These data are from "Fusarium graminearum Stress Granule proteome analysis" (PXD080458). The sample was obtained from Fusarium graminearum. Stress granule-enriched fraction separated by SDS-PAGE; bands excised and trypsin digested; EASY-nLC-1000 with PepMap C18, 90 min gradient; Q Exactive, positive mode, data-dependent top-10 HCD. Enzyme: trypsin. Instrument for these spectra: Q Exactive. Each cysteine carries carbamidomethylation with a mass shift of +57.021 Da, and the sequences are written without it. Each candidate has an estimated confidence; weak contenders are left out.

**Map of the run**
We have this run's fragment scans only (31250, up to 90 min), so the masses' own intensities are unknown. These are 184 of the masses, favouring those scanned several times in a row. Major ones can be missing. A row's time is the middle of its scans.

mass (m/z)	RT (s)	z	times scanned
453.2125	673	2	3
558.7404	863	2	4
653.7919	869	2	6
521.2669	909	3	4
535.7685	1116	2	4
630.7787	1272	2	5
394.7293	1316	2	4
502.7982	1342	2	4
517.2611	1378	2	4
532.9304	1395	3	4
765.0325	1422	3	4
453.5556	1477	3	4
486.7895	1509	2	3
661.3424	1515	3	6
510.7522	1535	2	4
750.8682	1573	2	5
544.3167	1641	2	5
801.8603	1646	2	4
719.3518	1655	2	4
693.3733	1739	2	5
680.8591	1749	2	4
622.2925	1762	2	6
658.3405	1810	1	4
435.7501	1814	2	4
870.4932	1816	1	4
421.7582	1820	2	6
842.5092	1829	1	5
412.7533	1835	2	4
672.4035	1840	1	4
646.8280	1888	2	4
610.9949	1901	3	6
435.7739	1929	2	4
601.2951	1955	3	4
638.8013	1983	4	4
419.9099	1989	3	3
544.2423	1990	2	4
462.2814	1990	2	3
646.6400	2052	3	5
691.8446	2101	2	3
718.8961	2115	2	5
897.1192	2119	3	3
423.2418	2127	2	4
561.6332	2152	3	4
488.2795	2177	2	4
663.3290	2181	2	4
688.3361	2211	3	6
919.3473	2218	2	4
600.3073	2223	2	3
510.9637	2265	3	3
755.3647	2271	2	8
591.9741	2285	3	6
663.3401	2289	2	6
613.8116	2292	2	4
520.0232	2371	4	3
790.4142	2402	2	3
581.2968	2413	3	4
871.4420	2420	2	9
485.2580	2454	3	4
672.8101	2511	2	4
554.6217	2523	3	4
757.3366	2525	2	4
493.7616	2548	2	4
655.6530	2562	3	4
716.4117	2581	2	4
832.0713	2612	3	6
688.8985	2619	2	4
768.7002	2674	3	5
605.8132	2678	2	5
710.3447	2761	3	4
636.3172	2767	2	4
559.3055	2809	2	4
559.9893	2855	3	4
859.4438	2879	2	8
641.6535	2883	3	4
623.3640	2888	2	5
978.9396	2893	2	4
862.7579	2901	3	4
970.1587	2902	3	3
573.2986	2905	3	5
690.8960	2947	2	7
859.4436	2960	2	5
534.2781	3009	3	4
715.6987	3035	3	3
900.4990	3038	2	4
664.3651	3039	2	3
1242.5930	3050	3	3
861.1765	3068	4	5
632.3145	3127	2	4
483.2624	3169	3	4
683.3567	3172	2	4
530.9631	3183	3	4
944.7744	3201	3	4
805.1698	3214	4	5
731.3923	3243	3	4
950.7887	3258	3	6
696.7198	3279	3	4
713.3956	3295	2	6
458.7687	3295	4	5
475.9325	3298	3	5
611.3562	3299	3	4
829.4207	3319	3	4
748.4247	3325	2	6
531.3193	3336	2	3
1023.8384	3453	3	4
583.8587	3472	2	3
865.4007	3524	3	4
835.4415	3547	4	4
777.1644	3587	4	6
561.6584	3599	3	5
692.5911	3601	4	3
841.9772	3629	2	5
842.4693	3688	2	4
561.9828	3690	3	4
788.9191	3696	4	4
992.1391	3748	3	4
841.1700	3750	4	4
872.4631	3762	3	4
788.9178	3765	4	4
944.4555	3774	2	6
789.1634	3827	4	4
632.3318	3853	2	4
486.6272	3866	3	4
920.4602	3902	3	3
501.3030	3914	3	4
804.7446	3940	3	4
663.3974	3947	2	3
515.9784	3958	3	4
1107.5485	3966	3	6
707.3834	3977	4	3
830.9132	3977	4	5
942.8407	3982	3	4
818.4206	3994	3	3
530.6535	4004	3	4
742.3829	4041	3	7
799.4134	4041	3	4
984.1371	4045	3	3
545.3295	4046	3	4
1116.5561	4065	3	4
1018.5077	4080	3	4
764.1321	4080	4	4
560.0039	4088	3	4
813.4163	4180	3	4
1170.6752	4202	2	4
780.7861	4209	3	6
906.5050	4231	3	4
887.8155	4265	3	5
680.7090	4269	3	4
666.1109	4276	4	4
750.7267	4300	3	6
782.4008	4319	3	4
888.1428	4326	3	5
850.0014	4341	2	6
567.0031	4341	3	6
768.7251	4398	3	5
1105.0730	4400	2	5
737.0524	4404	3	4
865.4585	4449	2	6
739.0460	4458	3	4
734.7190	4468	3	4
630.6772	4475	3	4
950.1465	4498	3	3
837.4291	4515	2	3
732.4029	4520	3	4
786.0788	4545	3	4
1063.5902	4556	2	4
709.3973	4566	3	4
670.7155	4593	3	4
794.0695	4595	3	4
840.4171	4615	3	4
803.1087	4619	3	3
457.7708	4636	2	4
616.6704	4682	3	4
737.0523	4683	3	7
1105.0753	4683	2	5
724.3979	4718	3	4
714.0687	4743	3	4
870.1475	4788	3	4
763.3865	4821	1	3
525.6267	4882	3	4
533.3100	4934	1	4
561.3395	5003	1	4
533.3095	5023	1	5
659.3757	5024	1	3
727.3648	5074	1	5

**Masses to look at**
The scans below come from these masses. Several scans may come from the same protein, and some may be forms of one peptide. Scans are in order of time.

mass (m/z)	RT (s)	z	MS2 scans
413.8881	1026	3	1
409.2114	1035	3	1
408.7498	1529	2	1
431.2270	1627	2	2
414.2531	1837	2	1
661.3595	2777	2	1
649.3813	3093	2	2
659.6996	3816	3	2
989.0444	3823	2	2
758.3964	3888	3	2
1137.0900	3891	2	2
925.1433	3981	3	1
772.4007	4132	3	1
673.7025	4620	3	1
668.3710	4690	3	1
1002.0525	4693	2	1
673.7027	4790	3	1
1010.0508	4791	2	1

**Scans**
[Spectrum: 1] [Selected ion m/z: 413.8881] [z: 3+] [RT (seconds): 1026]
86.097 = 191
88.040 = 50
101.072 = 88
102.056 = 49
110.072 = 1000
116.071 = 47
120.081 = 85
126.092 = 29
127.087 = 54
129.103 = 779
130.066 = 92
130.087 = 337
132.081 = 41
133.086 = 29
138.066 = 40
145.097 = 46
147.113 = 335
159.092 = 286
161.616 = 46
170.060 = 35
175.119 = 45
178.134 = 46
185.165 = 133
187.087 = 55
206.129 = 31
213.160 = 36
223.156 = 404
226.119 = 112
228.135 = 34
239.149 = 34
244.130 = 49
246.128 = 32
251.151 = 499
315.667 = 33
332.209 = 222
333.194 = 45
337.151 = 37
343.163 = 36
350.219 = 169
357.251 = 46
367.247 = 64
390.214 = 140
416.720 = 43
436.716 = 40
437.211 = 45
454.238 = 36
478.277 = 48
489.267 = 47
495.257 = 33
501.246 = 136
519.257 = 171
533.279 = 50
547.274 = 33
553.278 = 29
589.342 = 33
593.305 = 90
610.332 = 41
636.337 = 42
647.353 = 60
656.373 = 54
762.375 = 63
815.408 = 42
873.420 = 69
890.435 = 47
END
Assignments:
y1	147.113
y2	333.194
y3	390.214
y4	519.257
y5	647.353
y6	762.375
y7	890.435
y8++	495.257
b2	251.151
b3	350.219
b4	478.277
b5	593.305
b8++	454.238
b9++	547.274
y1-H2O	129.103
y1-NH3	130.087
y4-H2O	501.246
y5-NH3++	315.667
y7-H2O++	436.716
y7-NH3++	437.211
b3-H2O	332.209
b7-H2O++	416.720
a2	223.156
internal LV-CO	185.165
internal LV	213.160
internal VQ	228.135
internal DK	244.130
internal VQD	343.163
Imm-L/I	86.097
Imm-D	88.040
Imm-Q	101.072
Imm-E	102.056
Imm-H	110.072
Imm-W	159.092
Peptide: HLVQDKEGWK
Estimated confidence: near certain, 99%
From: Methylenetetrahydrofolate dehydrogenase [NAD(+)] (FUG_LOCUS431792, A0A4E9EFZ1, Gibberella zeae)

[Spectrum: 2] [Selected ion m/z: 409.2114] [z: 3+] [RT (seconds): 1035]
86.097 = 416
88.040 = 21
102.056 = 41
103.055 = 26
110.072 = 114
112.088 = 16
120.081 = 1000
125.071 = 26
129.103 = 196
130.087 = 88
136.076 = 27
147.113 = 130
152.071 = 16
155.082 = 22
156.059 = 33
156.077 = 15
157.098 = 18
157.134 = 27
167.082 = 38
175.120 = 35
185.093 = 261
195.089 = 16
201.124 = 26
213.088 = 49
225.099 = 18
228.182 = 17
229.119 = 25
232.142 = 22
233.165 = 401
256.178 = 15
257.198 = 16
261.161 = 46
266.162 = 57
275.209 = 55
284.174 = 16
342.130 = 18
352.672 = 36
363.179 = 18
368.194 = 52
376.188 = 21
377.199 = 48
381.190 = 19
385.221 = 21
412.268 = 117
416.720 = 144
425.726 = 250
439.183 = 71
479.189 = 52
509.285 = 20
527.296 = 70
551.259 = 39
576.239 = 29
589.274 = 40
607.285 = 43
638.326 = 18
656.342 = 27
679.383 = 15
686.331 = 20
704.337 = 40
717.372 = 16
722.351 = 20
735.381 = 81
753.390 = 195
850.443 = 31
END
Assignments:
y1	147.113
y2	275.209
y3	412.268
y4	527.296
y5	656.342
y6	753.390
y6++	377.199
y7	850.443
y7++	425.726
b2	261.161
b3	376.188
y1-H2O	129.103
y1-NH3	130.087
y2-H2O	257.198
y4-H2O	509.285
y5-H2O	638.326
y6-H2O	735.381
y6-H2O++	368.194
y7-H2O++	416.720
a2	233.165
internal DP-CO	185.093
internal ID-CO	201.124
internal DP	213.088
internal ID	229.119
internal HK	266.162
internal PEN[+0.9840]	342.130
internal N[+0.9840]HK	381.190
internal DPPE	439.183
internal PEN[+0.9840]H	479.189
internal PPEN[+0.9840]H	576.239
internal PEN[+0.9840]HK	607.285
internal PPEN[+0.9840]HK	704.337
Imm-L/I	86.097
Imm-D	88.040
Imm-E	102.056
Imm-H	110.072
Imm-F	120.081
Peptide: FIDPPEN[+0.9840]HKK
Estimated confidence: near certain, 99%
From: Methylenetetrahydrofolate dehydrogenase [NAD(+)] (FUG_LOCUS431792, A0A4E9EFZ1, Gibberella zeae)

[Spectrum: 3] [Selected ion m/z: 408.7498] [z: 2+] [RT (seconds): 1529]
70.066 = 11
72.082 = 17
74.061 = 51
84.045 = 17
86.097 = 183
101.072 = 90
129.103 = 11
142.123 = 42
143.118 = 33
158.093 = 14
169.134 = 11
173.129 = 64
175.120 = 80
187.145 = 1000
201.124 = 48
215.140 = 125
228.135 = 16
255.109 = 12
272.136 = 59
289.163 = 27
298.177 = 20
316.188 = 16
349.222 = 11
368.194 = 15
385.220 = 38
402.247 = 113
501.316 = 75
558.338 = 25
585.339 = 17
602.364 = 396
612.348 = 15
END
Assignments:
y1	175.120
y2	289.163
y3	402.247
y4	501.316
y5	602.364
b2	215.140
b3	316.188
y1-NH3	158.093
y2-NH3	272.136
y3-NH3	385.220
y5-NH3	585.339
y6-H2O++	349.222
b3-H2O	298.177
a1	74.061
a2	187.145
internal TV-CO	173.129
internal TV	201.124
internal IN	228.135
Imm-V	72.082
Imm-L/I	86.097
Peptide: TITVINR
Estimated confidence: near certain, 99%
From: Methylenetetrahydrofolate dehydrogenase [NAD(+)] (FUG_LOCUS431792, A0A4E9EFZ1, Gibberella zeae)

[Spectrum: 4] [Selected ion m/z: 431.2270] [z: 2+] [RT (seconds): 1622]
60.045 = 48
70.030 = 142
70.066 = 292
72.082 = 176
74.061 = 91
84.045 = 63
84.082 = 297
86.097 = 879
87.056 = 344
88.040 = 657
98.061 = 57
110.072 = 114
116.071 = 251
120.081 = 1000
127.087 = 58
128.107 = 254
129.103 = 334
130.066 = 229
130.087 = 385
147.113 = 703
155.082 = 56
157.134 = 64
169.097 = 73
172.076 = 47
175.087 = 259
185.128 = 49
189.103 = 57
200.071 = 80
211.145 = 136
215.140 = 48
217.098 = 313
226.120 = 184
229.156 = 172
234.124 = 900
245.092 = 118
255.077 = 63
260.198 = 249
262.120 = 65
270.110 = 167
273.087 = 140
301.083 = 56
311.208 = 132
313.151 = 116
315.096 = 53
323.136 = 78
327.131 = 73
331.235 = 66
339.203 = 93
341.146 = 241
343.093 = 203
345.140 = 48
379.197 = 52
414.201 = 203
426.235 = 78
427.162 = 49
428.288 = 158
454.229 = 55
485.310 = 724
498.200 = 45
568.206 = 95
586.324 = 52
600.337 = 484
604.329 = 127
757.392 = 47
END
Assignments:
y1	147.113
y2	260.198
y3	331.235
y4	428.288
y5	485.310
y6	600.337
b2	262.120
y1-H2O	129.103
y1-NH3	130.087
b2-NH3	245.092
a1	87.056
a2	234.124
internal GP-CO	127.087
internal GP	155.082
internal AI-CO	157.134
internal PA	169.097
internal AI	185.128
internal GPA	226.120
internal DGP	270.110
internal GPAI	339.203
internal DGPA	341.146
Imm-P	70.066
Imm-K-NH3	84.082
Imm-L/I	86.097
Imm-D	88.040
Imm-F	120.081
Peptide: NFDGPAIK
Estimated confidence: near certain, 99%
From: Methylenetetrahydrofolate dehydrogenase [NAD(+)] (FUG_LOCUS431792, A0A4E9EFZ1, Gibberella zeae)

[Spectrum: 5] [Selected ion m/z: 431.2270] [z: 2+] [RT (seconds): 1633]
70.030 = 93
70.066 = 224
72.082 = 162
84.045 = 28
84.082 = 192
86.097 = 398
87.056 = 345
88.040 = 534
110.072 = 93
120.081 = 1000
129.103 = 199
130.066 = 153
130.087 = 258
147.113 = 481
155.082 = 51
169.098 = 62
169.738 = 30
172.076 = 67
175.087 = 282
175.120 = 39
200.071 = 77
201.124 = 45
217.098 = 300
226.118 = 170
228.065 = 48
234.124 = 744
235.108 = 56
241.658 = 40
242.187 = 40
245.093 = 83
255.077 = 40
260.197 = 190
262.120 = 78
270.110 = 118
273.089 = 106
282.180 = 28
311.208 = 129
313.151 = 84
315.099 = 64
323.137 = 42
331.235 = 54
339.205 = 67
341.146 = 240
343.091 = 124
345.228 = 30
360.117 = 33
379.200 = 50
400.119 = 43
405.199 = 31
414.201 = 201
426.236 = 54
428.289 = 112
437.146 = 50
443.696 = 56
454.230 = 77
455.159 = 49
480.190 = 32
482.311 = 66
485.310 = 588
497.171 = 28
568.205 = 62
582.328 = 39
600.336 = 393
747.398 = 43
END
Same precursor as scan 4 and at about the same time. Recurring here: that scan's b2, y1, y2, y3, y4, y5 and y6.
Assignments:
y1	147.113
y2	260.197
y3	331.235
y4	428.289
y5	485.310
y6	600.336
b2	262.120
y1-H2O	129.103
y1-NH3	130.087
y2-H2O	242.187
y6-H2O	582.328
b2-NH3	245.093
b3-NH3	360.117
a1	87.056
a2	234.124
internal GP	155.082
internal PA	169.098
internal GPA	226.118
internal DGP	270.110
internal PAI	282.180
internal GPAI	339.205
internal DGPA	341.146
Imm-P	70.066
Imm-K-NH3	84.082
Imm-L/I	86.097
Imm-D	88.040
Imm-F	120.081
Peptide: NFDGPAIK
Estimated confidence: near certain, 99%
From: Methylenetetrahydrofolate dehydrogenase [NAD(+)] (FUG_LOCUS431792, A0A4E9EFZ1, Gibberella zeae)

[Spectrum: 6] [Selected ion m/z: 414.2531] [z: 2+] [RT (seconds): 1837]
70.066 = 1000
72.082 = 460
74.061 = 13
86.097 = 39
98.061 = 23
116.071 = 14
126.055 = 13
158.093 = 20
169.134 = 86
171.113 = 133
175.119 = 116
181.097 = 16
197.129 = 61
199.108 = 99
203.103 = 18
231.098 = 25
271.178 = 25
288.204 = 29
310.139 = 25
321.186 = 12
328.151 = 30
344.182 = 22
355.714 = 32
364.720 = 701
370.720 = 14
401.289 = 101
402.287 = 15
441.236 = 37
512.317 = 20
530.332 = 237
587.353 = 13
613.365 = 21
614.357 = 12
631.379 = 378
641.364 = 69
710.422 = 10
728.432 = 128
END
Assignments:
y1	175.119
y2	288.204
y3	401.289
y4	530.332
y5	631.379
y6	728.432
y6++	364.720
b2	197.129
y1-NH3	158.093
y2-NH3	271.178
y4-H2O	512.317
y5-H2O	613.365
y5-NH3	614.357
y6-H2O	710.422
y6-H2O++	355.714
a2	169.134
internal PT-CO	171.113
internal PT-H2O	181.097
internal PT	199.108
internal TE-CO	203.103
internal TE	231.098
internal PTE-H2O	310.139
internal PTE	328.151
internal TEL	344.182
internal PTEL	441.236
Imm-P	70.066
Imm-V	72.082
Imm-T	74.061
Imm-L/I	86.097
Peptide: VPTELIR
Estimated confidence: near certain, 99%
From: Methylenetetrahydrofolate dehydrogenase [NAD(+)] (FUG_LOCUS431792, A0A4E9EFZ1, Gibberella zeae)

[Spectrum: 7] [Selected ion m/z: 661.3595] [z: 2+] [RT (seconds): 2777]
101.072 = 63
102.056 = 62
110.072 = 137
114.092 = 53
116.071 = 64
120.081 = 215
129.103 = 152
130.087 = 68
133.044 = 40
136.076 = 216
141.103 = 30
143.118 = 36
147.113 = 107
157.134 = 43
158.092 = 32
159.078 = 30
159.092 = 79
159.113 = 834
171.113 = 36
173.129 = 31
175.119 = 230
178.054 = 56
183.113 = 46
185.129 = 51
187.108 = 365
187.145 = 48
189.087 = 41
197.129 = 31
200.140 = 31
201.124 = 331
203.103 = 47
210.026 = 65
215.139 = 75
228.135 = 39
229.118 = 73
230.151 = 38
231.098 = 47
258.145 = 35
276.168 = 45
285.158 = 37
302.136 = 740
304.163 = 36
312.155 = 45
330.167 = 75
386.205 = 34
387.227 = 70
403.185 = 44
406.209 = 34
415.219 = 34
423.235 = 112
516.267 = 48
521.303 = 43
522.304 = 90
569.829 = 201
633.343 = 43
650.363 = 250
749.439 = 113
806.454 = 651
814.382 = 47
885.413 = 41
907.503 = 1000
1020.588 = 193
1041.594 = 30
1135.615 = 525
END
Assignments:
y1	175.119
y2	276.168
y3	423.235
y4	522.304
y5	650.363
y6	749.439
y7	806.454
y8	907.503
y9	1020.588
y10	1135.615
b2	187.108
b3	302.136
b4	415.219
b5	516.267
y1-NH3	158.092
y3-NH3	406.209
y5-NH3	633.343
a2	159.113
a4	387.227
internal TG	159.078
internal IT-CO	187.145
internal IT-H2O	197.129
internal VQ-CO	200.140
internal DI-CO	201.124
internal IT	215.139
internal VQ	228.135
internal DI	229.118
internal TGV	258.145
internal GVQ	285.158
internal DIT-H2O	312.155
internal DIT	330.167
internal TGVQ	386.205
Imm-Q	101.072
Imm-F	120.081
Peptide: SVDITGVQVFTR
Estimated confidence: near certain, 99%
From: Methylenetetrahydrofolate dehydrogenase [NAD(+)] (FUG_LOCUS431792, A0A4E9EFZ1, Gibberella zeae)

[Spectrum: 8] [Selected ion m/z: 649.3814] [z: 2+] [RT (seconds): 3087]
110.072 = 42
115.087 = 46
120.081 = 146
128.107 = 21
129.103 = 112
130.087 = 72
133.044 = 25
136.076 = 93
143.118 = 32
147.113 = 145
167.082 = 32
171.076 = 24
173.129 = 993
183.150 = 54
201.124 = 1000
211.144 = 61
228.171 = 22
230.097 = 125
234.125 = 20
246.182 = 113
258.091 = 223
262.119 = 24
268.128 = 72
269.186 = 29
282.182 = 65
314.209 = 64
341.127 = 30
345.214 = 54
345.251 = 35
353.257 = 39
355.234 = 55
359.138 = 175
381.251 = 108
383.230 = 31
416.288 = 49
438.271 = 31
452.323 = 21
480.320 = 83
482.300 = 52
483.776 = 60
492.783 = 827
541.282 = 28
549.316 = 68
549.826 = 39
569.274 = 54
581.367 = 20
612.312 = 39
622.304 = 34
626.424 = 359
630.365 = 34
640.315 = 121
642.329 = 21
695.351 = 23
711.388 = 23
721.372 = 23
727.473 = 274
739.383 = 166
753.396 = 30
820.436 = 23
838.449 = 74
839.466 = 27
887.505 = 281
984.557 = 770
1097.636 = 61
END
Assignments:
y1	147.113
y2	246.182
y3	345.251
y4	416.288
y6	626.424
y7	727.473
y8	887.505
y9	984.557
y9++	492.783
y10	1097.636
b2	201.124
b3	314.209
y1-H2O	129.103
y1-NH3	130.087
y2-H2O	228.171
y7-H2O++	355.234
y9-H2O++	483.776
a2	173.129
internal LP-CO	183.150
internal LP	211.144
internal PC-CO	230.097
internal PC	258.091
internal PLA	282.182
internal PCT-H2O	341.127
internal PCT	359.138
internal PLAV	381.251
internal TPLA	383.230
internal PLAVV	480.320
internal PCTPL	569.274
internal PCTPLA	640.315
Imm-C(cam)	133.044
Peptide: SILPCTPLAVVK
Estimated confidence: near certain, 99%
From: Methylenetetrahydrofolate dehydrogenase [NAD(+)] (FUG_LOCUS431792, A0A4E9EFZ1, Gibberella zeae)

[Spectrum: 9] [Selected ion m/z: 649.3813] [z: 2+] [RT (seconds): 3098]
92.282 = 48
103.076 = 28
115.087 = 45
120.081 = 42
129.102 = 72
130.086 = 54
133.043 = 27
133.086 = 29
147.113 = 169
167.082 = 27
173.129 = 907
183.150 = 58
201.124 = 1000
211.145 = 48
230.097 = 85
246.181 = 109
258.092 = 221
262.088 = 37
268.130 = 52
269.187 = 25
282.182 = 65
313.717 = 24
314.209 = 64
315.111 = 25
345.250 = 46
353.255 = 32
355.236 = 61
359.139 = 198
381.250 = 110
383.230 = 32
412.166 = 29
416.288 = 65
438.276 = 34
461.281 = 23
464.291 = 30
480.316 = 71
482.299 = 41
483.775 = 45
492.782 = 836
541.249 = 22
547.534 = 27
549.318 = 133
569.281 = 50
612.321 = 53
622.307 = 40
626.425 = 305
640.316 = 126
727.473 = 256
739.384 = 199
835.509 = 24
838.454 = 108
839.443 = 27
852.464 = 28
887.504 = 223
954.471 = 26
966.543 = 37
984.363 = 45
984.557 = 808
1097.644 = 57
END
The same precursor as scan 8 and at about the same time. Shared peaks include that scan's y3, y4, y6, y7, y8, y9, y9++ and y10.
Assignments:
y1	147.113
y2	246.181
y3	345.250
y4	416.288
y6	626.425
y6++	313.717
y7	727.473
y8	887.504
y9	984.557
y9++	492.782
y10	1097.644
b2	201.124
b3	314.209
y1-H2O	129.102
y1-NH3	130.086
y7-H2O++	355.236
y9-H2O	966.543
y9-H2O++	483.775
a2	173.129
internal LP-CO	183.150
internal LP	211.145
internal PC-CO	230.097
internal PC	258.092
internal CT	262.088
internal PLA	282.182
internal PCT	359.139
internal PLAV	381.250
internal TPLA	383.230
internal PLAVV	480.316
internal PCTPLA	640.316
Imm-C(cam)	133.043
Peptide: SILPCTPLAVVK
Estimated confidence: near certain, 99%
From: Methylenetetrahydrofolate dehydrogenase [NAD(+)] (FUG_LOCUS431792, A0A4E9EFZ1, Gibberella zeae)

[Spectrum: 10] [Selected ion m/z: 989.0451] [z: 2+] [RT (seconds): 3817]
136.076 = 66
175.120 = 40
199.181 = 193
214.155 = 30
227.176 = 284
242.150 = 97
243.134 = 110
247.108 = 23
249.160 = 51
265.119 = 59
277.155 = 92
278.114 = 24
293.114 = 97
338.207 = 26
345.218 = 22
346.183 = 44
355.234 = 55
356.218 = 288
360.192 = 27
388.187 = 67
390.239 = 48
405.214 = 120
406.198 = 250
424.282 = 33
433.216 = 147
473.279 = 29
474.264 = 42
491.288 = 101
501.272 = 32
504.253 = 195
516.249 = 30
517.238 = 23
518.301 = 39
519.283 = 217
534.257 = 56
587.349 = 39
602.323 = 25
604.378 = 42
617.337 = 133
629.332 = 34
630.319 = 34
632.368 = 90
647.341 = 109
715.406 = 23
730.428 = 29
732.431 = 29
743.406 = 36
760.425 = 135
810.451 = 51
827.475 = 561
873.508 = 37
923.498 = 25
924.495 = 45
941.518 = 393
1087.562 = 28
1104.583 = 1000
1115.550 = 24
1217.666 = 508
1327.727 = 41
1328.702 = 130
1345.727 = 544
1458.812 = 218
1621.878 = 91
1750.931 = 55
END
Assignments:
y1	175.120
y3	346.183
y4	433.216
y5	504.253
y6	617.337
y7	730.428
y8	827.475
y9	941.518
y10	1104.583
y11	1217.666
y12	1345.727
y13	1458.812
y14	1621.878
y15	1750.931
b2	227.176
b3	356.218
b4	519.283
b5	632.368
b6	760.425
b7	873.508
y8-NH3	810.451
y9-NH3	924.495
y10-NH3	1087.562
y12-NH3	1328.702
b3-H2O	338.207
b4-H2O	501.272
b6-NH3	743.406
a2	199.181
a4	491.288
a6	732.431
internal LQ-CO	214.155
internal LQ	242.150
internal LE	243.134
internal YL-CO	249.160
internal EY-CO	265.119
internal YL	277.155
internal YN	278.114
internal EY	293.114
internal LQI	355.234
internal LEY-H2O	388.187
internal YLQ	405.214
internal LEY	406.198
internal YLQI	518.301
internal EYLQ	534.257
Imm-Y	136.076
Peptide: ILEYLQIYNPILASGNR
Estimated confidence: near certain, 99%
From: Methylenetetrahydrofolate dehydrogenase [NAD(+)] (FUG_LOCUS431792, A0A4E9EFZ1, Gibberella zeae)

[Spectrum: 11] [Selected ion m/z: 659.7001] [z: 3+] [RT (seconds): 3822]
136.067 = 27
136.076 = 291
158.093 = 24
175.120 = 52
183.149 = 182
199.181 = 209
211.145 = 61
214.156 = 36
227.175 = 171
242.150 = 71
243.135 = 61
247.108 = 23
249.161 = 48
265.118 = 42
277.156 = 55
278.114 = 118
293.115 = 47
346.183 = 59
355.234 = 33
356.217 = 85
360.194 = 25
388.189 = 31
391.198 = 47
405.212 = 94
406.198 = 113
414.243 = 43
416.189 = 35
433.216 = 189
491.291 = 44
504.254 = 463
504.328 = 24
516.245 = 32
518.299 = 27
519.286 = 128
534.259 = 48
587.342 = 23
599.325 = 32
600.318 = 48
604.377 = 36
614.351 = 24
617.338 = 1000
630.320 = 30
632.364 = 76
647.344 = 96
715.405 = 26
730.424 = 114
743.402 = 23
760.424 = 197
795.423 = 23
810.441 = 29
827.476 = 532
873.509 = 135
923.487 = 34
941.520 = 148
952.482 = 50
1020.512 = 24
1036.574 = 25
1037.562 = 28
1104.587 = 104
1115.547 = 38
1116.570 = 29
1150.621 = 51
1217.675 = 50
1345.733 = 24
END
Same neutral mass as scan 10, in a different charge state and at about the same time. The peaks in common include that scan's y5, y6, y7, y8, y9, y10, y11 and y12.
Assignments:
y1	175.120
y3	346.183
y4	433.216
y5	504.254
y6	617.338
y7	730.424
y8	827.476
y8++	414.243
y9	941.520
y10	1104.587
y11	1217.675
y12	1345.733
b2	227.175
b3	356.217
b4	519.286
b5	632.364
b6	760.424
b7	873.509
b8	1036.574
b9	1150.621
y1-NH3	158.093
y4-NH3	416.189
y6-H2O	599.325
y6-NH3	600.318
y8-NH3	810.441
y16-H2O++	923.487
b5-H2O	614.351
b6-NH3	743.402
a2	199.181
a4	491.291
a5	604.377
internal PI-CO	183.149
internal PI	211.145
internal LQ-CO	214.156
internal LQ	242.150
internal LE	243.135
internal YL-CO	249.161
internal EY-CO	265.118
internal YL	277.156
internal YN	278.114
internal EY	293.115
internal LQI	355.234
internal LEY-H2O	388.189
internal IYN	391.198
internal YLQ	405.212
internal LEY	406.198
internal YLQI	518.299
internal EYLQ	534.259
Imm-Y	136.076
Peptide: ILEYLQIYNPILASGNR
Estimated confidence: near certain, 99%
From: Methylenetetrahydrofolate dehydrogenase [NAD(+)] (FUG_LOCUS431792, A0A4E9EFZ1, Gibberella zeae)

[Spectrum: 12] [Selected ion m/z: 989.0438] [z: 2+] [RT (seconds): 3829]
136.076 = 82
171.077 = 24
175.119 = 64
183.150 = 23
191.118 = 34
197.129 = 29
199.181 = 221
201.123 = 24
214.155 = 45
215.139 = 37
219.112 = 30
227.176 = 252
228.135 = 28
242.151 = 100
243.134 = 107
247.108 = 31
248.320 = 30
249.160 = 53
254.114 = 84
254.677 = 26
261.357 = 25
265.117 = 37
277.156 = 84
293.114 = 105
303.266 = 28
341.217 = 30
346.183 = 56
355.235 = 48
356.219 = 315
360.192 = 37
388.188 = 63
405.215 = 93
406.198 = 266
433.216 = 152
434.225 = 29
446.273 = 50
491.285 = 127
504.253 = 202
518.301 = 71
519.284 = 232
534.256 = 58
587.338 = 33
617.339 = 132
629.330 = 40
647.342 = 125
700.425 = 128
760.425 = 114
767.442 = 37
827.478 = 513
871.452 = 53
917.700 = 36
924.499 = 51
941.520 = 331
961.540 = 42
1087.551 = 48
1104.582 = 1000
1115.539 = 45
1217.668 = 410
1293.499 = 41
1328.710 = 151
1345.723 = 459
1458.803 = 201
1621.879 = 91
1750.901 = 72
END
The same precursor as scan 10 and at about the same time. Shared peaks include scan 10's y8, y9, y10, y11, y12, y13, y14 and y15.
Assignments:
y1	175.119
y3	346.183
y4	433.216
y5	504.253
y6	617.339
y8	827.478
y9	941.520
y10	1104.582
y11	1217.668
y12	1345.723
y13	1458.803
y14	1621.879
y15	1750.901
b2	227.176
b3	356.219
b4	519.284
b6	760.425
y9-NH3	924.499
y10-NH3	1087.551
y12-NH3	1328.710
a2	199.181
a4	491.285
internal LQ-CO	214.155
internal LE-CO	215.139
internal LQ	242.151
internal LE	243.134
internal YL-CO	249.160
internal EY-CO	265.117
internal YL	277.156
internal EY	293.114
internal LQI	355.235
internal LEY-H2O	388.188
internal YLQ	405.215
internal LEY	406.198
internal YLQI	518.301
internal EYLQ	534.256
Imm-Y	136.076
Peptide: ILEYLQIYNPILASGNR
Estimated confidence: near certain, 99%
From: Methylenetetrahydrofolate dehydrogenase [NAD(+)] (FUG_LOCUS431792, A0A4E9EFZ1, Gibberella zeae)

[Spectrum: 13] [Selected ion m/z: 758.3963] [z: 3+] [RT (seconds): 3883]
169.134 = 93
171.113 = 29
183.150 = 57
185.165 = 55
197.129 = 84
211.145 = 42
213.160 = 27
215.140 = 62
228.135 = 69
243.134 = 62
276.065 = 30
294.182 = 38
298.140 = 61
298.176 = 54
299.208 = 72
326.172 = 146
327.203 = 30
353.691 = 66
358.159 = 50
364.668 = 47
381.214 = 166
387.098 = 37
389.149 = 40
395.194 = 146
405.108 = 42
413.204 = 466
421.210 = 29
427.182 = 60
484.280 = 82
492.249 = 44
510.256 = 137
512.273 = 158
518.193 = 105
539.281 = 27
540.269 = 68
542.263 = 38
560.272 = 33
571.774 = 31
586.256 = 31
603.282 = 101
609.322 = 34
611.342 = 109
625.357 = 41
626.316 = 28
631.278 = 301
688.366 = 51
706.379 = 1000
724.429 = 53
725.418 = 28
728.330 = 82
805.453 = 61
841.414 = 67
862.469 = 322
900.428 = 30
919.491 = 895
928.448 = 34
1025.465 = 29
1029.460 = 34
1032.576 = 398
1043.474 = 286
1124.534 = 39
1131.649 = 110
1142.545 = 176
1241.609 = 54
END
Assignments:
y2	294.182
y3	381.214
y4	510.256
y5	609.322
y6	706.379
y6++	353.691
y7	805.453
y8	862.469
y9	919.491
y10	1032.576
y11	1131.649
b2	243.134
b3	358.159
b4	518.193
b5	631.278
b6	728.330
b7	841.414
b8	928.448
b9	1043.474
b10	1142.545
b11	1241.609
y4-H2O	492.249
y6-H2O	688.366
b9-H2O	1025.465
b10-H2O	1124.534
a2	215.140
a5	603.282
internal VP-CO	169.134
internal IG	171.113
internal LP-CO	183.150
internal VI-CO	185.165
internal VP	197.129
internal LP	211.145
internal VI	213.160
internal IGG	228.135
internal DC	276.065
internal PLS	298.176
internal PVE	326.172
internal VIGG	327.203
internal EDC-H2O	387.098
internal DCL	389.149
internal EDC	405.108
internal PLSD	413.204
internal PLSDV	512.273
internal PVESF	560.272
internal PLSDVV	611.342
Peptide: LEDCLPLSDVVIGGVPVESFK
Estimated confidence: near certain, 99%
From: Methylenetetrahydrofolate dehydrogenase [NAD(+)] (FUG_LOCUS431792, A0A4E9EFZ1, Gibberella zeae)

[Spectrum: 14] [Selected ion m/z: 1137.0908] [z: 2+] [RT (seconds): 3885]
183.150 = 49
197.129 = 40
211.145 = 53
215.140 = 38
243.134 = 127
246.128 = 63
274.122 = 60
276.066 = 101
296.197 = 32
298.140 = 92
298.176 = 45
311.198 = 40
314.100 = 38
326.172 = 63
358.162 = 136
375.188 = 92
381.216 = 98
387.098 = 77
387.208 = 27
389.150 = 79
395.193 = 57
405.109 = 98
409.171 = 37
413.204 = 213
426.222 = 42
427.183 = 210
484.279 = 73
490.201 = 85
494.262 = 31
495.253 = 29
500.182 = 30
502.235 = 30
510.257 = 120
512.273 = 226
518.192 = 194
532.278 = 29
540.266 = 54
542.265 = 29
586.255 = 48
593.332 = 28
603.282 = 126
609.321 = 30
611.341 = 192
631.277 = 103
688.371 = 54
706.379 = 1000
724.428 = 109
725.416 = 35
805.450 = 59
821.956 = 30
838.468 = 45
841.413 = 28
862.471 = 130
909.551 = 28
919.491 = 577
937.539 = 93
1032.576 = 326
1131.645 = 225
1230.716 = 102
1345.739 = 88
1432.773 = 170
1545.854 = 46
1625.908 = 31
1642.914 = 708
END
Same neutral mass as scan 13, at another charge and at about the same time. Recurring here: scan 13's y4, y5, y6, y7, y8, y9, y10 and y11.
Assignments:
y3	381.216
y4	510.257
y5	609.321
y6	706.379
y7	805.450
y8	862.471
y9	919.491
y10	1032.576
y11	1131.645
y12	1230.716
y13	1345.739
y14	1432.773
y15	1545.854
y16	1642.914
y16++	821.956
b2	243.134
b3	358.162
b4	518.192
b5	631.277
b7	841.413
y6-H2O	688.371
b4-H2O	500.182
a2	215.140
a4	490.201
a5	603.282
internal LP-CO	183.150
internal VP	197.129
internal LP	211.145
internal CL-CO	246.128
internal CL	274.122
internal DC	276.066
internal VPV	296.197
internal PLS	298.176
internal PVE	326.172
internal EDC-H2O	387.098
internal DCL	389.150
internal EDC	405.109
internal PLSD	413.204
internal PLSDV	512.273
internal PLSDVV	611.341
Peptide: LEDCLPLSDVVIGGVPVESFK
Estimated confidence: near certain, 99%
From: Methylenetetrahydrofolate dehydrogenase [NAD(+)] (FUG_LOCUS431792, A0A4E9EFZ1, Gibberella zeae)

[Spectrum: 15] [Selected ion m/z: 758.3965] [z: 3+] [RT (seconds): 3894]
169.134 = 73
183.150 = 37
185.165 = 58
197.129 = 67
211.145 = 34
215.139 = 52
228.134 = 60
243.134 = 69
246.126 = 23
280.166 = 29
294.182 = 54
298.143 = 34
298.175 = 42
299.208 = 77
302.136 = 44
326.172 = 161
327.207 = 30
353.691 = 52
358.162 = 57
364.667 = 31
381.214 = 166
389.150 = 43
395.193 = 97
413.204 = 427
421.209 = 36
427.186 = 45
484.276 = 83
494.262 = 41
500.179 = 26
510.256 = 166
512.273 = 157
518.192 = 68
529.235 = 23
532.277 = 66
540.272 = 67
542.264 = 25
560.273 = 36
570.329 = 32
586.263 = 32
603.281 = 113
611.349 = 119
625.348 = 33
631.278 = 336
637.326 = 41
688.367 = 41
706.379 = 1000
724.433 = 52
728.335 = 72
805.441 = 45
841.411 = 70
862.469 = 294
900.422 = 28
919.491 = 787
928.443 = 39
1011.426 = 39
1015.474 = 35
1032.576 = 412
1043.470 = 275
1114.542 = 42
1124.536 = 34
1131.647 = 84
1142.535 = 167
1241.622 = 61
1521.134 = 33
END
Same precursor as scan 13 and at about the same time. Recurring here: that scan's y4, y6, y6++, y7, y8, y9, y10 and y11.
Assignments:
y2	294.182
y3	381.214
y4	510.256
y6	706.379
y6++	353.691
y7	805.441
y8	862.469
y9	919.491
y10	1032.576
y11	1131.647
b2	243.134
b3	358.162
b4	518.192
b5	631.278
b6	728.335
b7	841.411
b8	928.443
b9	1043.470
b10	1142.535
b11	1241.622
y6-H2O	688.367
b4-H2O	500.179
b10-H2O	1124.536
a2	215.139
a5	603.281
a9	1015.474
a10	1114.542
internal VP-CO	169.134
internal LP-CO	183.150
internal VP	197.129
internal LP	211.145
internal IGG	228.134
internal PLS-H2O	280.166
internal PLS	298.175
internal SDV	302.136
internal PVE	326.172
internal DCL	389.150
internal PLSD	413.204
internal PLSDV	512.273
internal PVESF	560.273
Peptide: LEDCLPLSDVVIGGVPVESFK
Estimated confidence: near certain, 99%
From: Methylenetetrahydrofolate dehydrogenase [NAD(+)] (FUG_LOCUS431792, A0A4E9EFZ1, Gibberella zeae)

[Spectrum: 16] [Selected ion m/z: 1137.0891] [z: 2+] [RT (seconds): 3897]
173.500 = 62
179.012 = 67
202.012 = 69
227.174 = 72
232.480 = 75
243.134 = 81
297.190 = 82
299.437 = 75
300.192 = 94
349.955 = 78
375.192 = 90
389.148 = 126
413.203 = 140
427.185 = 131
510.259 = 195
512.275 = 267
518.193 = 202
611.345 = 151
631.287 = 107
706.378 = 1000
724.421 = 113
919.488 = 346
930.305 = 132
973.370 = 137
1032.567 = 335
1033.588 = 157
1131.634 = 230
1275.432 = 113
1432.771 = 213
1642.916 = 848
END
The same precursor as scan 14 and at about the same time. The peaks in common include scan 14's b5, y4, y6, y9, y10, y11, y14 and y16.
Assignments:
y4	510.259
y6	706.378
y9	919.488
y10	1032.567
y11	1131.634
y14	1432.771
y16	1642.916
b2	243.134
b4	518.193
b5	631.287
internal DCL	389.148
internal PLSD	413.203
internal PLSDV	512.275
internal PLSDVV	611.345
Peptide: LEDCLPLSDVVIGGVPVESFK
Estimated confidence: very likely, 90%
From: Methylenetetrahydrofolate dehydrogenase [NAD(+)] (FUG_LOCUS431792, A0A4E9EFZ1, Gibberella zeae)

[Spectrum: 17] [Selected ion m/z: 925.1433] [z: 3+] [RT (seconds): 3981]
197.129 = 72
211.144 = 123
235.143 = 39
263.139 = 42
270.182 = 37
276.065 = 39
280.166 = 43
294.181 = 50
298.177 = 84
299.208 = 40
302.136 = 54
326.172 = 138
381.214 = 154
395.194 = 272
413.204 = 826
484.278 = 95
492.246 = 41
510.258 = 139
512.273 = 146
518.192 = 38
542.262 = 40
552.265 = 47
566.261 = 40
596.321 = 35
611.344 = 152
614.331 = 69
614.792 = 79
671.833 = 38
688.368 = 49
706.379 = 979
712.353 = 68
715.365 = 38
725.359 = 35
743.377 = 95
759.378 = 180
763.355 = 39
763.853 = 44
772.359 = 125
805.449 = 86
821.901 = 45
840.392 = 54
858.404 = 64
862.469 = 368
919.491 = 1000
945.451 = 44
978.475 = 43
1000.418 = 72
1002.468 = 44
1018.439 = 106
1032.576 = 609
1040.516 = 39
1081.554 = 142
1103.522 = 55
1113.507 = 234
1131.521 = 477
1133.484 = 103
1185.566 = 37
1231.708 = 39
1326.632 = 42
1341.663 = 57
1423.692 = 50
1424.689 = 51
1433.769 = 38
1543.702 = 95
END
Compared with scan 15, the neutral mass is about 500.24 Da heavier. Recurring here: that scan's y2, y3, y4, y6, y7, y8, y9 and y10. Moved by the same mass: that scan's b2 to 743.377 (b6 here), b3 to 858.404 (b7 here), b4 to 1018.439 (b8 here), b5 to 1131.521 (b9 here), b7 to 1341.663 (b11 here).
Assignments:
y2	294.181
y3	381.214
y4	510.258
y6	706.379
y7	805.449
y8	862.469
y9	919.491
y10	1032.576
b5	614.331
b6	743.377
b7	858.404
b8	1018.439
b9	1131.521
b9++	566.261
b10++	614.792
b11	1341.663
b13	1543.702
b13++	772.359
b14++	821.901
y4-H2O	492.246
y6-H2O	688.368
b5-H2O	596.321
b6-H2O	725.359
b7-H2O	840.392
b8-H2O	1000.418
b9-H2O	1113.507
b13-H2O++	763.355
b13-NH3++	763.853
a9	1103.522
internal VP	197.129
internal LP	211.144
internal VIG	270.182
internal DC	276.065
internal PLS-H2O	280.166
internal PLS	298.177
internal SDV	302.136
internal PVE	326.172
internal PLSD	413.204
internal PLSDV	512.273
internal LEDC	518.192
internal PLSDVV	611.344
Peptide: EGWKLEDCLPLSDVVIGGVPVESFK
Estimated confidence: near certain, 99%
From: Methylenetetrahydrofolate dehydrogenase [NAD(+)] (FUG_LOCUS431792, A0A4E9EFZ1, Gibberella zeae)

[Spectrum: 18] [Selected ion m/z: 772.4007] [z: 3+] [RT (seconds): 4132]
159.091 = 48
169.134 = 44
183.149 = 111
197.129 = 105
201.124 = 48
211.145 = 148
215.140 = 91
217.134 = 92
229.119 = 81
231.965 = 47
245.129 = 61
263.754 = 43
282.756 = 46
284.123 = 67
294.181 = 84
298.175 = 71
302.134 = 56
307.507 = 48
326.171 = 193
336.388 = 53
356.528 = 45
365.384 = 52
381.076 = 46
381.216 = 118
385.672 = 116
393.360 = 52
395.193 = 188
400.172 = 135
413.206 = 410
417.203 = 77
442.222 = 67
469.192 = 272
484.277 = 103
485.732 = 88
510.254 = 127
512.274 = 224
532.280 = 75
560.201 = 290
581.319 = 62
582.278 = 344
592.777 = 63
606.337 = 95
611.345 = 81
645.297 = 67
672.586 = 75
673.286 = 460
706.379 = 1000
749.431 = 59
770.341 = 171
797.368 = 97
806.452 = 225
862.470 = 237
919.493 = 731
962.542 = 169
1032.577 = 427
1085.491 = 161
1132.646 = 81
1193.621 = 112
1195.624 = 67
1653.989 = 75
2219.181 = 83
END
Against scan 15, this peptide measures about 42.01 Da heavier. Shared peaks include scan 15's y2, y3, y4, y6, y8, y9 and y10. Shifted by that mass: scan 15's b3 to 400.172, b4 to 560.201, b5 to 673.286, b6 to 770.341, b9 to 1085.491.
Assignments:
y2	294.181
y3	381.216
y4	510.254
y6	706.379
y8	862.470
y9	919.493
y10	1032.577
b3	400.172
b4	560.201
b5	673.286
b6	770.341
b9	1085.491
a5	645.297
internal VP-CO	169.134
internal LP-CO	183.149
internal VP	197.129
internal LS	201.124
internal LP	211.145
internal VE	229.119
internal SDV-H2O	284.123
internal PLS	298.175
internal SDV	302.134
internal PVE	326.171
internal PLSD	413.206
internal PLSDV	512.274
internal PLSDVV	611.345
Peptide: [+42.0106]-LEDCLPLSDVVIGGVPVESFK
Estimated confidence: very likely, 90%
From: Methylenetetrahydrofolate dehydrogenase [NAD(+)] (FUG_LOCUS431792, A0A4E9EFZ1, Gibberella zeae)

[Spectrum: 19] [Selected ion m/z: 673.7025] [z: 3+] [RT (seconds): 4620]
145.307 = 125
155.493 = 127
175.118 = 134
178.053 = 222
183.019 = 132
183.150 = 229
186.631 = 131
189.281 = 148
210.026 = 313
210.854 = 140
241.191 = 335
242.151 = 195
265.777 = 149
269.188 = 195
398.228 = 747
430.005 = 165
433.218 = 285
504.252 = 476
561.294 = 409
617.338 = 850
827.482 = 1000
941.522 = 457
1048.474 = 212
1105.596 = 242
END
Compared with scan 11, the neutral mass is about 42.01 Da heavier. Shared peaks include scan 11's y1, y4, y5, y6, y8 and y9. Shifted by that mass: scan 11's b2 to 269.188, b3 to 398.228, b4 to 561.294.
Assignments:
y1	175.118
y4	433.218
y5	504.252
y6	617.338
y8	827.482
y9	941.522
b2	269.188
b3	398.228
b4	561.294
a2	241.191
internal LQ	242.151
Peptide: [+42.0106]-ILEYLQIYNPILASGNR
Estimated confidence: very likely, 90%
From: Methylenetetrahydrofolate dehydrogenase [NAD(+)] (FUG_LOCUS431792, A0A4E9EFZ1, Gibberella zeae)

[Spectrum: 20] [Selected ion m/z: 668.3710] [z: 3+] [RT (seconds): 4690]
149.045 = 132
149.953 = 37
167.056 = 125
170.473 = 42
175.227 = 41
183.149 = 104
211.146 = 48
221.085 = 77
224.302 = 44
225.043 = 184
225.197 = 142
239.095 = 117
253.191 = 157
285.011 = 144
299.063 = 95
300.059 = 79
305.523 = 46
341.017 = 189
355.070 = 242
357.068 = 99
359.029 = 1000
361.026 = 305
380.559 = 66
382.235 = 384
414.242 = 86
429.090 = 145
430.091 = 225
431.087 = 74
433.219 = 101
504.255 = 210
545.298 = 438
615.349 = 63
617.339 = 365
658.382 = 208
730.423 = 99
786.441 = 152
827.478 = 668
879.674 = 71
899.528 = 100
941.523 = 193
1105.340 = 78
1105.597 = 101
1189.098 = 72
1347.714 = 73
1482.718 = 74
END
Against scan 11, the neutral mass is about 26.01 Da heavier. Shared peaks include that scan's y4, y5, y6, y7, y8, y8++ and y9. Shifted by that mass: scan 11's b2 to 253.191, b3 to 382.235, b4 to 545.298, b5 to 658.382, b6 to 786.441.
Assignments:
y4	433.219
y5	504.255
y6	617.339
y7	730.423
y8	827.478
y8++	414.242
y9	941.523
b2	253.191
b3	382.235
b4	545.298
b5	658.382
b6	786.441
b7	899.528
a2	225.197
internal PI-CO	183.149
internal PI	211.146
Peptide: [+26.0157]-ILEYLQIYNPILASGNR
Estimated confidence: very likely, 90%
From: Methylenetetrahydrofolate dehydrogenase [NAD(+)] (FUG_LOCUS431792, A0A4E9EFZ1, Gibberella zeae)

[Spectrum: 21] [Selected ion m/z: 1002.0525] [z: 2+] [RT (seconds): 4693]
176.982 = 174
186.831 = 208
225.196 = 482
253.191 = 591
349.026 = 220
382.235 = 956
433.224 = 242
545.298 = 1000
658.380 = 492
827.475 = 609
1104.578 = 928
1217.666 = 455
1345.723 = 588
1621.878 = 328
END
Same neutral mass as scan 20, at another charge and at about the same time. The peaks in common include scan 20's b2, b3, b4, b5 and y8.
Assignments:
y8	827.475
y10	1104.578
y11	1217.666
y12	1345.723
y14	1621.878
b2	253.191
b3	382.235
b4	545.298
b5	658.380
a2	225.196
Peptide: [+26.0157]-ILEYLQIYNPILASGNR
Estimated confidence: very likely, 90%
From: Methylenetetrahydrofolate dehydrogenase [NAD(+)] (FUG_LOCUS431792, A0A4E9EFZ1, Gibberella zeae)

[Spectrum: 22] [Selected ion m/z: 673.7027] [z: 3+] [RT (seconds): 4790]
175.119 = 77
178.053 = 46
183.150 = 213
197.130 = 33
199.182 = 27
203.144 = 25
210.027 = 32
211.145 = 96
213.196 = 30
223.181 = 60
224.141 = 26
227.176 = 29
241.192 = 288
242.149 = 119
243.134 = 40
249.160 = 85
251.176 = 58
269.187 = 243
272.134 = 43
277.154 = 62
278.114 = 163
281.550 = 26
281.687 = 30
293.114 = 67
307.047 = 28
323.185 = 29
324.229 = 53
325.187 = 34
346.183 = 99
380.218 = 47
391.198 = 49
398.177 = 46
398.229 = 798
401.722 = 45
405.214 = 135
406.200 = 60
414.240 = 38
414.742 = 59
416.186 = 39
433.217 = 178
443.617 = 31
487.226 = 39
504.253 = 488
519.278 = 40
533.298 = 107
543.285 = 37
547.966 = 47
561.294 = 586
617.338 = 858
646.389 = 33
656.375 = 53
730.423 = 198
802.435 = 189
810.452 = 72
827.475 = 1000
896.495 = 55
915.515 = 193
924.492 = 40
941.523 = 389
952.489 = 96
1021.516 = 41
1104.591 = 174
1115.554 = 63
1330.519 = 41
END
The same precursor as scan 19, but 3 min later. Recurring here: scan 19's b3, b4, y1, y4, y5, y6, y8 and y9.
Assignments:
y1	175.119
y3	346.183
y4	433.217
y5	504.253
y6	617.338
y7	730.423
y8	827.475
y8++	414.240
y9	941.523
y10	1104.591
b2	269.187
b3	398.229
b4	561.294
b6	802.435
b7	915.515
y2-NH3	272.134
y4-NH3	416.186
y5-NH3	487.226
y8-NH3	810.452
y9-NH3	924.492
b2-H2O	251.176
b3-H2O	380.218
b4-H2O	543.285
a2	241.192
a4	533.298
internal PI-CO	183.150
internal IL-CO	199.182
internal PI	211.145
internal IL	227.176
internal LQ	242.149
internal LE	243.134
internal YL-CO	249.160
internal YL	277.154
internal YN	278.114
internal EY	293.114
internal PIL	324.229
internal NPI	325.187
internal IYN	391.198
internal YLQ	405.214
internal LEY	406.200
Peptide: [+42.0106]-ILEYLQIYNPILASGNR
Estimated confidence: very likely, 85%
Other contenders: none of these (long shot, 15%)
From: Methylenetetrahydrofolate dehydrogenase [NAD(+)] (FUG_LOCUS431792, A0A4E9EFZ1, Gibberella zeae)

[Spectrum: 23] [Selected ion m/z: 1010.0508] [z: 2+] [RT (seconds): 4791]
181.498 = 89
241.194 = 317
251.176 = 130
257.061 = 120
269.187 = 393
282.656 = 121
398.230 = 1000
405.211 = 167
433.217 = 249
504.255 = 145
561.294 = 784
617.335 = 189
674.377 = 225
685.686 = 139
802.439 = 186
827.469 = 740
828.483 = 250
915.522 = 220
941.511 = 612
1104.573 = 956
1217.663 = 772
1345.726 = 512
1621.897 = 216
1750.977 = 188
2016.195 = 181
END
Same neutral mass as scan 22, in a different charge state and at about the same time. Shared peaks include scan 22's b6, b7, y4, y5, y6, y8, y9 and y10.
Assignments:
y4	433.217
y5	504.255
y6	617.335
y8	827.469
y9	941.511
y10	1104.573
y11	1217.663
y12	1345.726
b2	269.187
b3	398.230
b4	561.294
b5	674.377
b6	802.439
b7	915.522
b2-H2O	251.176
a2	241.194
Peptide: [+42.0106]-ILEYLQIYNPILASGNR
Estimated confidence: very likely, 90%
From: Methylenetetrahydrofolate dehydrogenase [NAD(+)] (FUG_LOCUS431792, A0A4E9EFZ1, Gibberella zeae)

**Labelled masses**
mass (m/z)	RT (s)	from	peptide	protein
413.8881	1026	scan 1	HLVQDKEGWK	Methylenetetrahydrofolate dehydrogenase [NAD(+)] (A0A4E9EFZ1)
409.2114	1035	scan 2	FIDPPEN[+0.9840]HKK	Methylenetetrahydrofolate dehydrogenase [NAD(+)] (A0A4E9EFZ1)
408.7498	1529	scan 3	TITVINR	Methylenetetrahydrofolate dehydrogenase [NAD(+)] (A0A4E9EFZ1)
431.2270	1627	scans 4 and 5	NFDGPAIK	Methylenetetrahydrofolate dehydrogenase [NAD(+)] (A0A4E9EFZ1)
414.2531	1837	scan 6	VPTELIR	Methylenetetrahydrofolate dehydrogenase [NAD(+)] (A0A4E9EFZ1)
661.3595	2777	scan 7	SVDITGVQVFTR	Methylenetetrahydrofolate dehydrogenase [NAD(+)] (A0A4E9EFZ1)
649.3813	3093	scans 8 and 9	SILPCTPLAVVK	Methylenetetrahydrofolate dehydrogenase [NAD(+)] (A0A4E9EFZ1)
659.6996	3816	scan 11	ILEYLQIYNPILASGNR	Methylenetetrahydrofolate dehydrogenase [NAD(+)] (A0A4E9EFZ1)
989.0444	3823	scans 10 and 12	ILEYLQIYNPILASGNR	Methylenetetrahydrofolate dehydrogenase [NAD(+)] (A0A4E9EFZ1)
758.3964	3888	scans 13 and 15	LEDCLPLSDVVIGGVPVESFK	Methylenetetrahydrofolate dehydrogenase [NAD(+)] (A0A4E9EFZ1)
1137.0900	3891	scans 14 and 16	LEDCLPLSDVVIGGVPVESFK	Methylenetetrahydrofolate dehydrogenase [NAD(+)] (A0A4E9EFZ1)
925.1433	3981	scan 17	EGWKLEDCLPLSDVVIGGVPVESFK	Methylenetetrahydrofolate dehydrogenase [NAD(+)] (A0A4E9EFZ1)
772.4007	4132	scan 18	[+42.0106]-LEDCLPLSDVVIGGVPVESFK	Methylenetetrahydrofolate dehydrogenase [NAD(+)] (A0A4E9EFZ1)
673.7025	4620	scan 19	[+42.0106]-ILEYLQIYNPILASGNR	Methylenetetrahydrofolate dehydrogenase [NAD(+)] (A0A4E9EFZ1)
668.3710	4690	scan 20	[+26.0157]-ILEYLQIYNPILASGNR	Methylenetetrahydrofolate dehydrogenase [NAD(+)] (A0A4E9EFZ1)
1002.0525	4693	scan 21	[+26.0157]-ILEYLQIYNPILASGNR	Methylenetetrahydrofolate dehydrogenase [NAD(+)] (A0A4E9EFZ1)
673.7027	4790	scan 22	[+42.0106]-ILEYLQIYNPILASGNR	Methylenetetrahydrofolate dehydrogenase [NAD(+)] (A0A4E9EFZ1)
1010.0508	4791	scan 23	[+42.0106]-ILEYLQIYNPILASGNR	Methylenetetrahydrofolate dehydrogenase [NAD(+)] (A0A4E9EFZ1)

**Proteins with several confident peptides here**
- Scans 1, 2, 3, 4, 5, 6, 7, 8, 9, 10, 11, 12, 13, 14, 15, 16, 17, 18, 19, 20, 21, 22 and 23: 10 peptides of Methylenetetrahydrofolate dehydrogenase [NAD(+)] (FUG_LOCUS431792, A0A4E9EFZ1, Gibberella zeae). These scans cover residues 203-241, 246-252, 273-284, 293-330 and 343-350 of its 399 residues.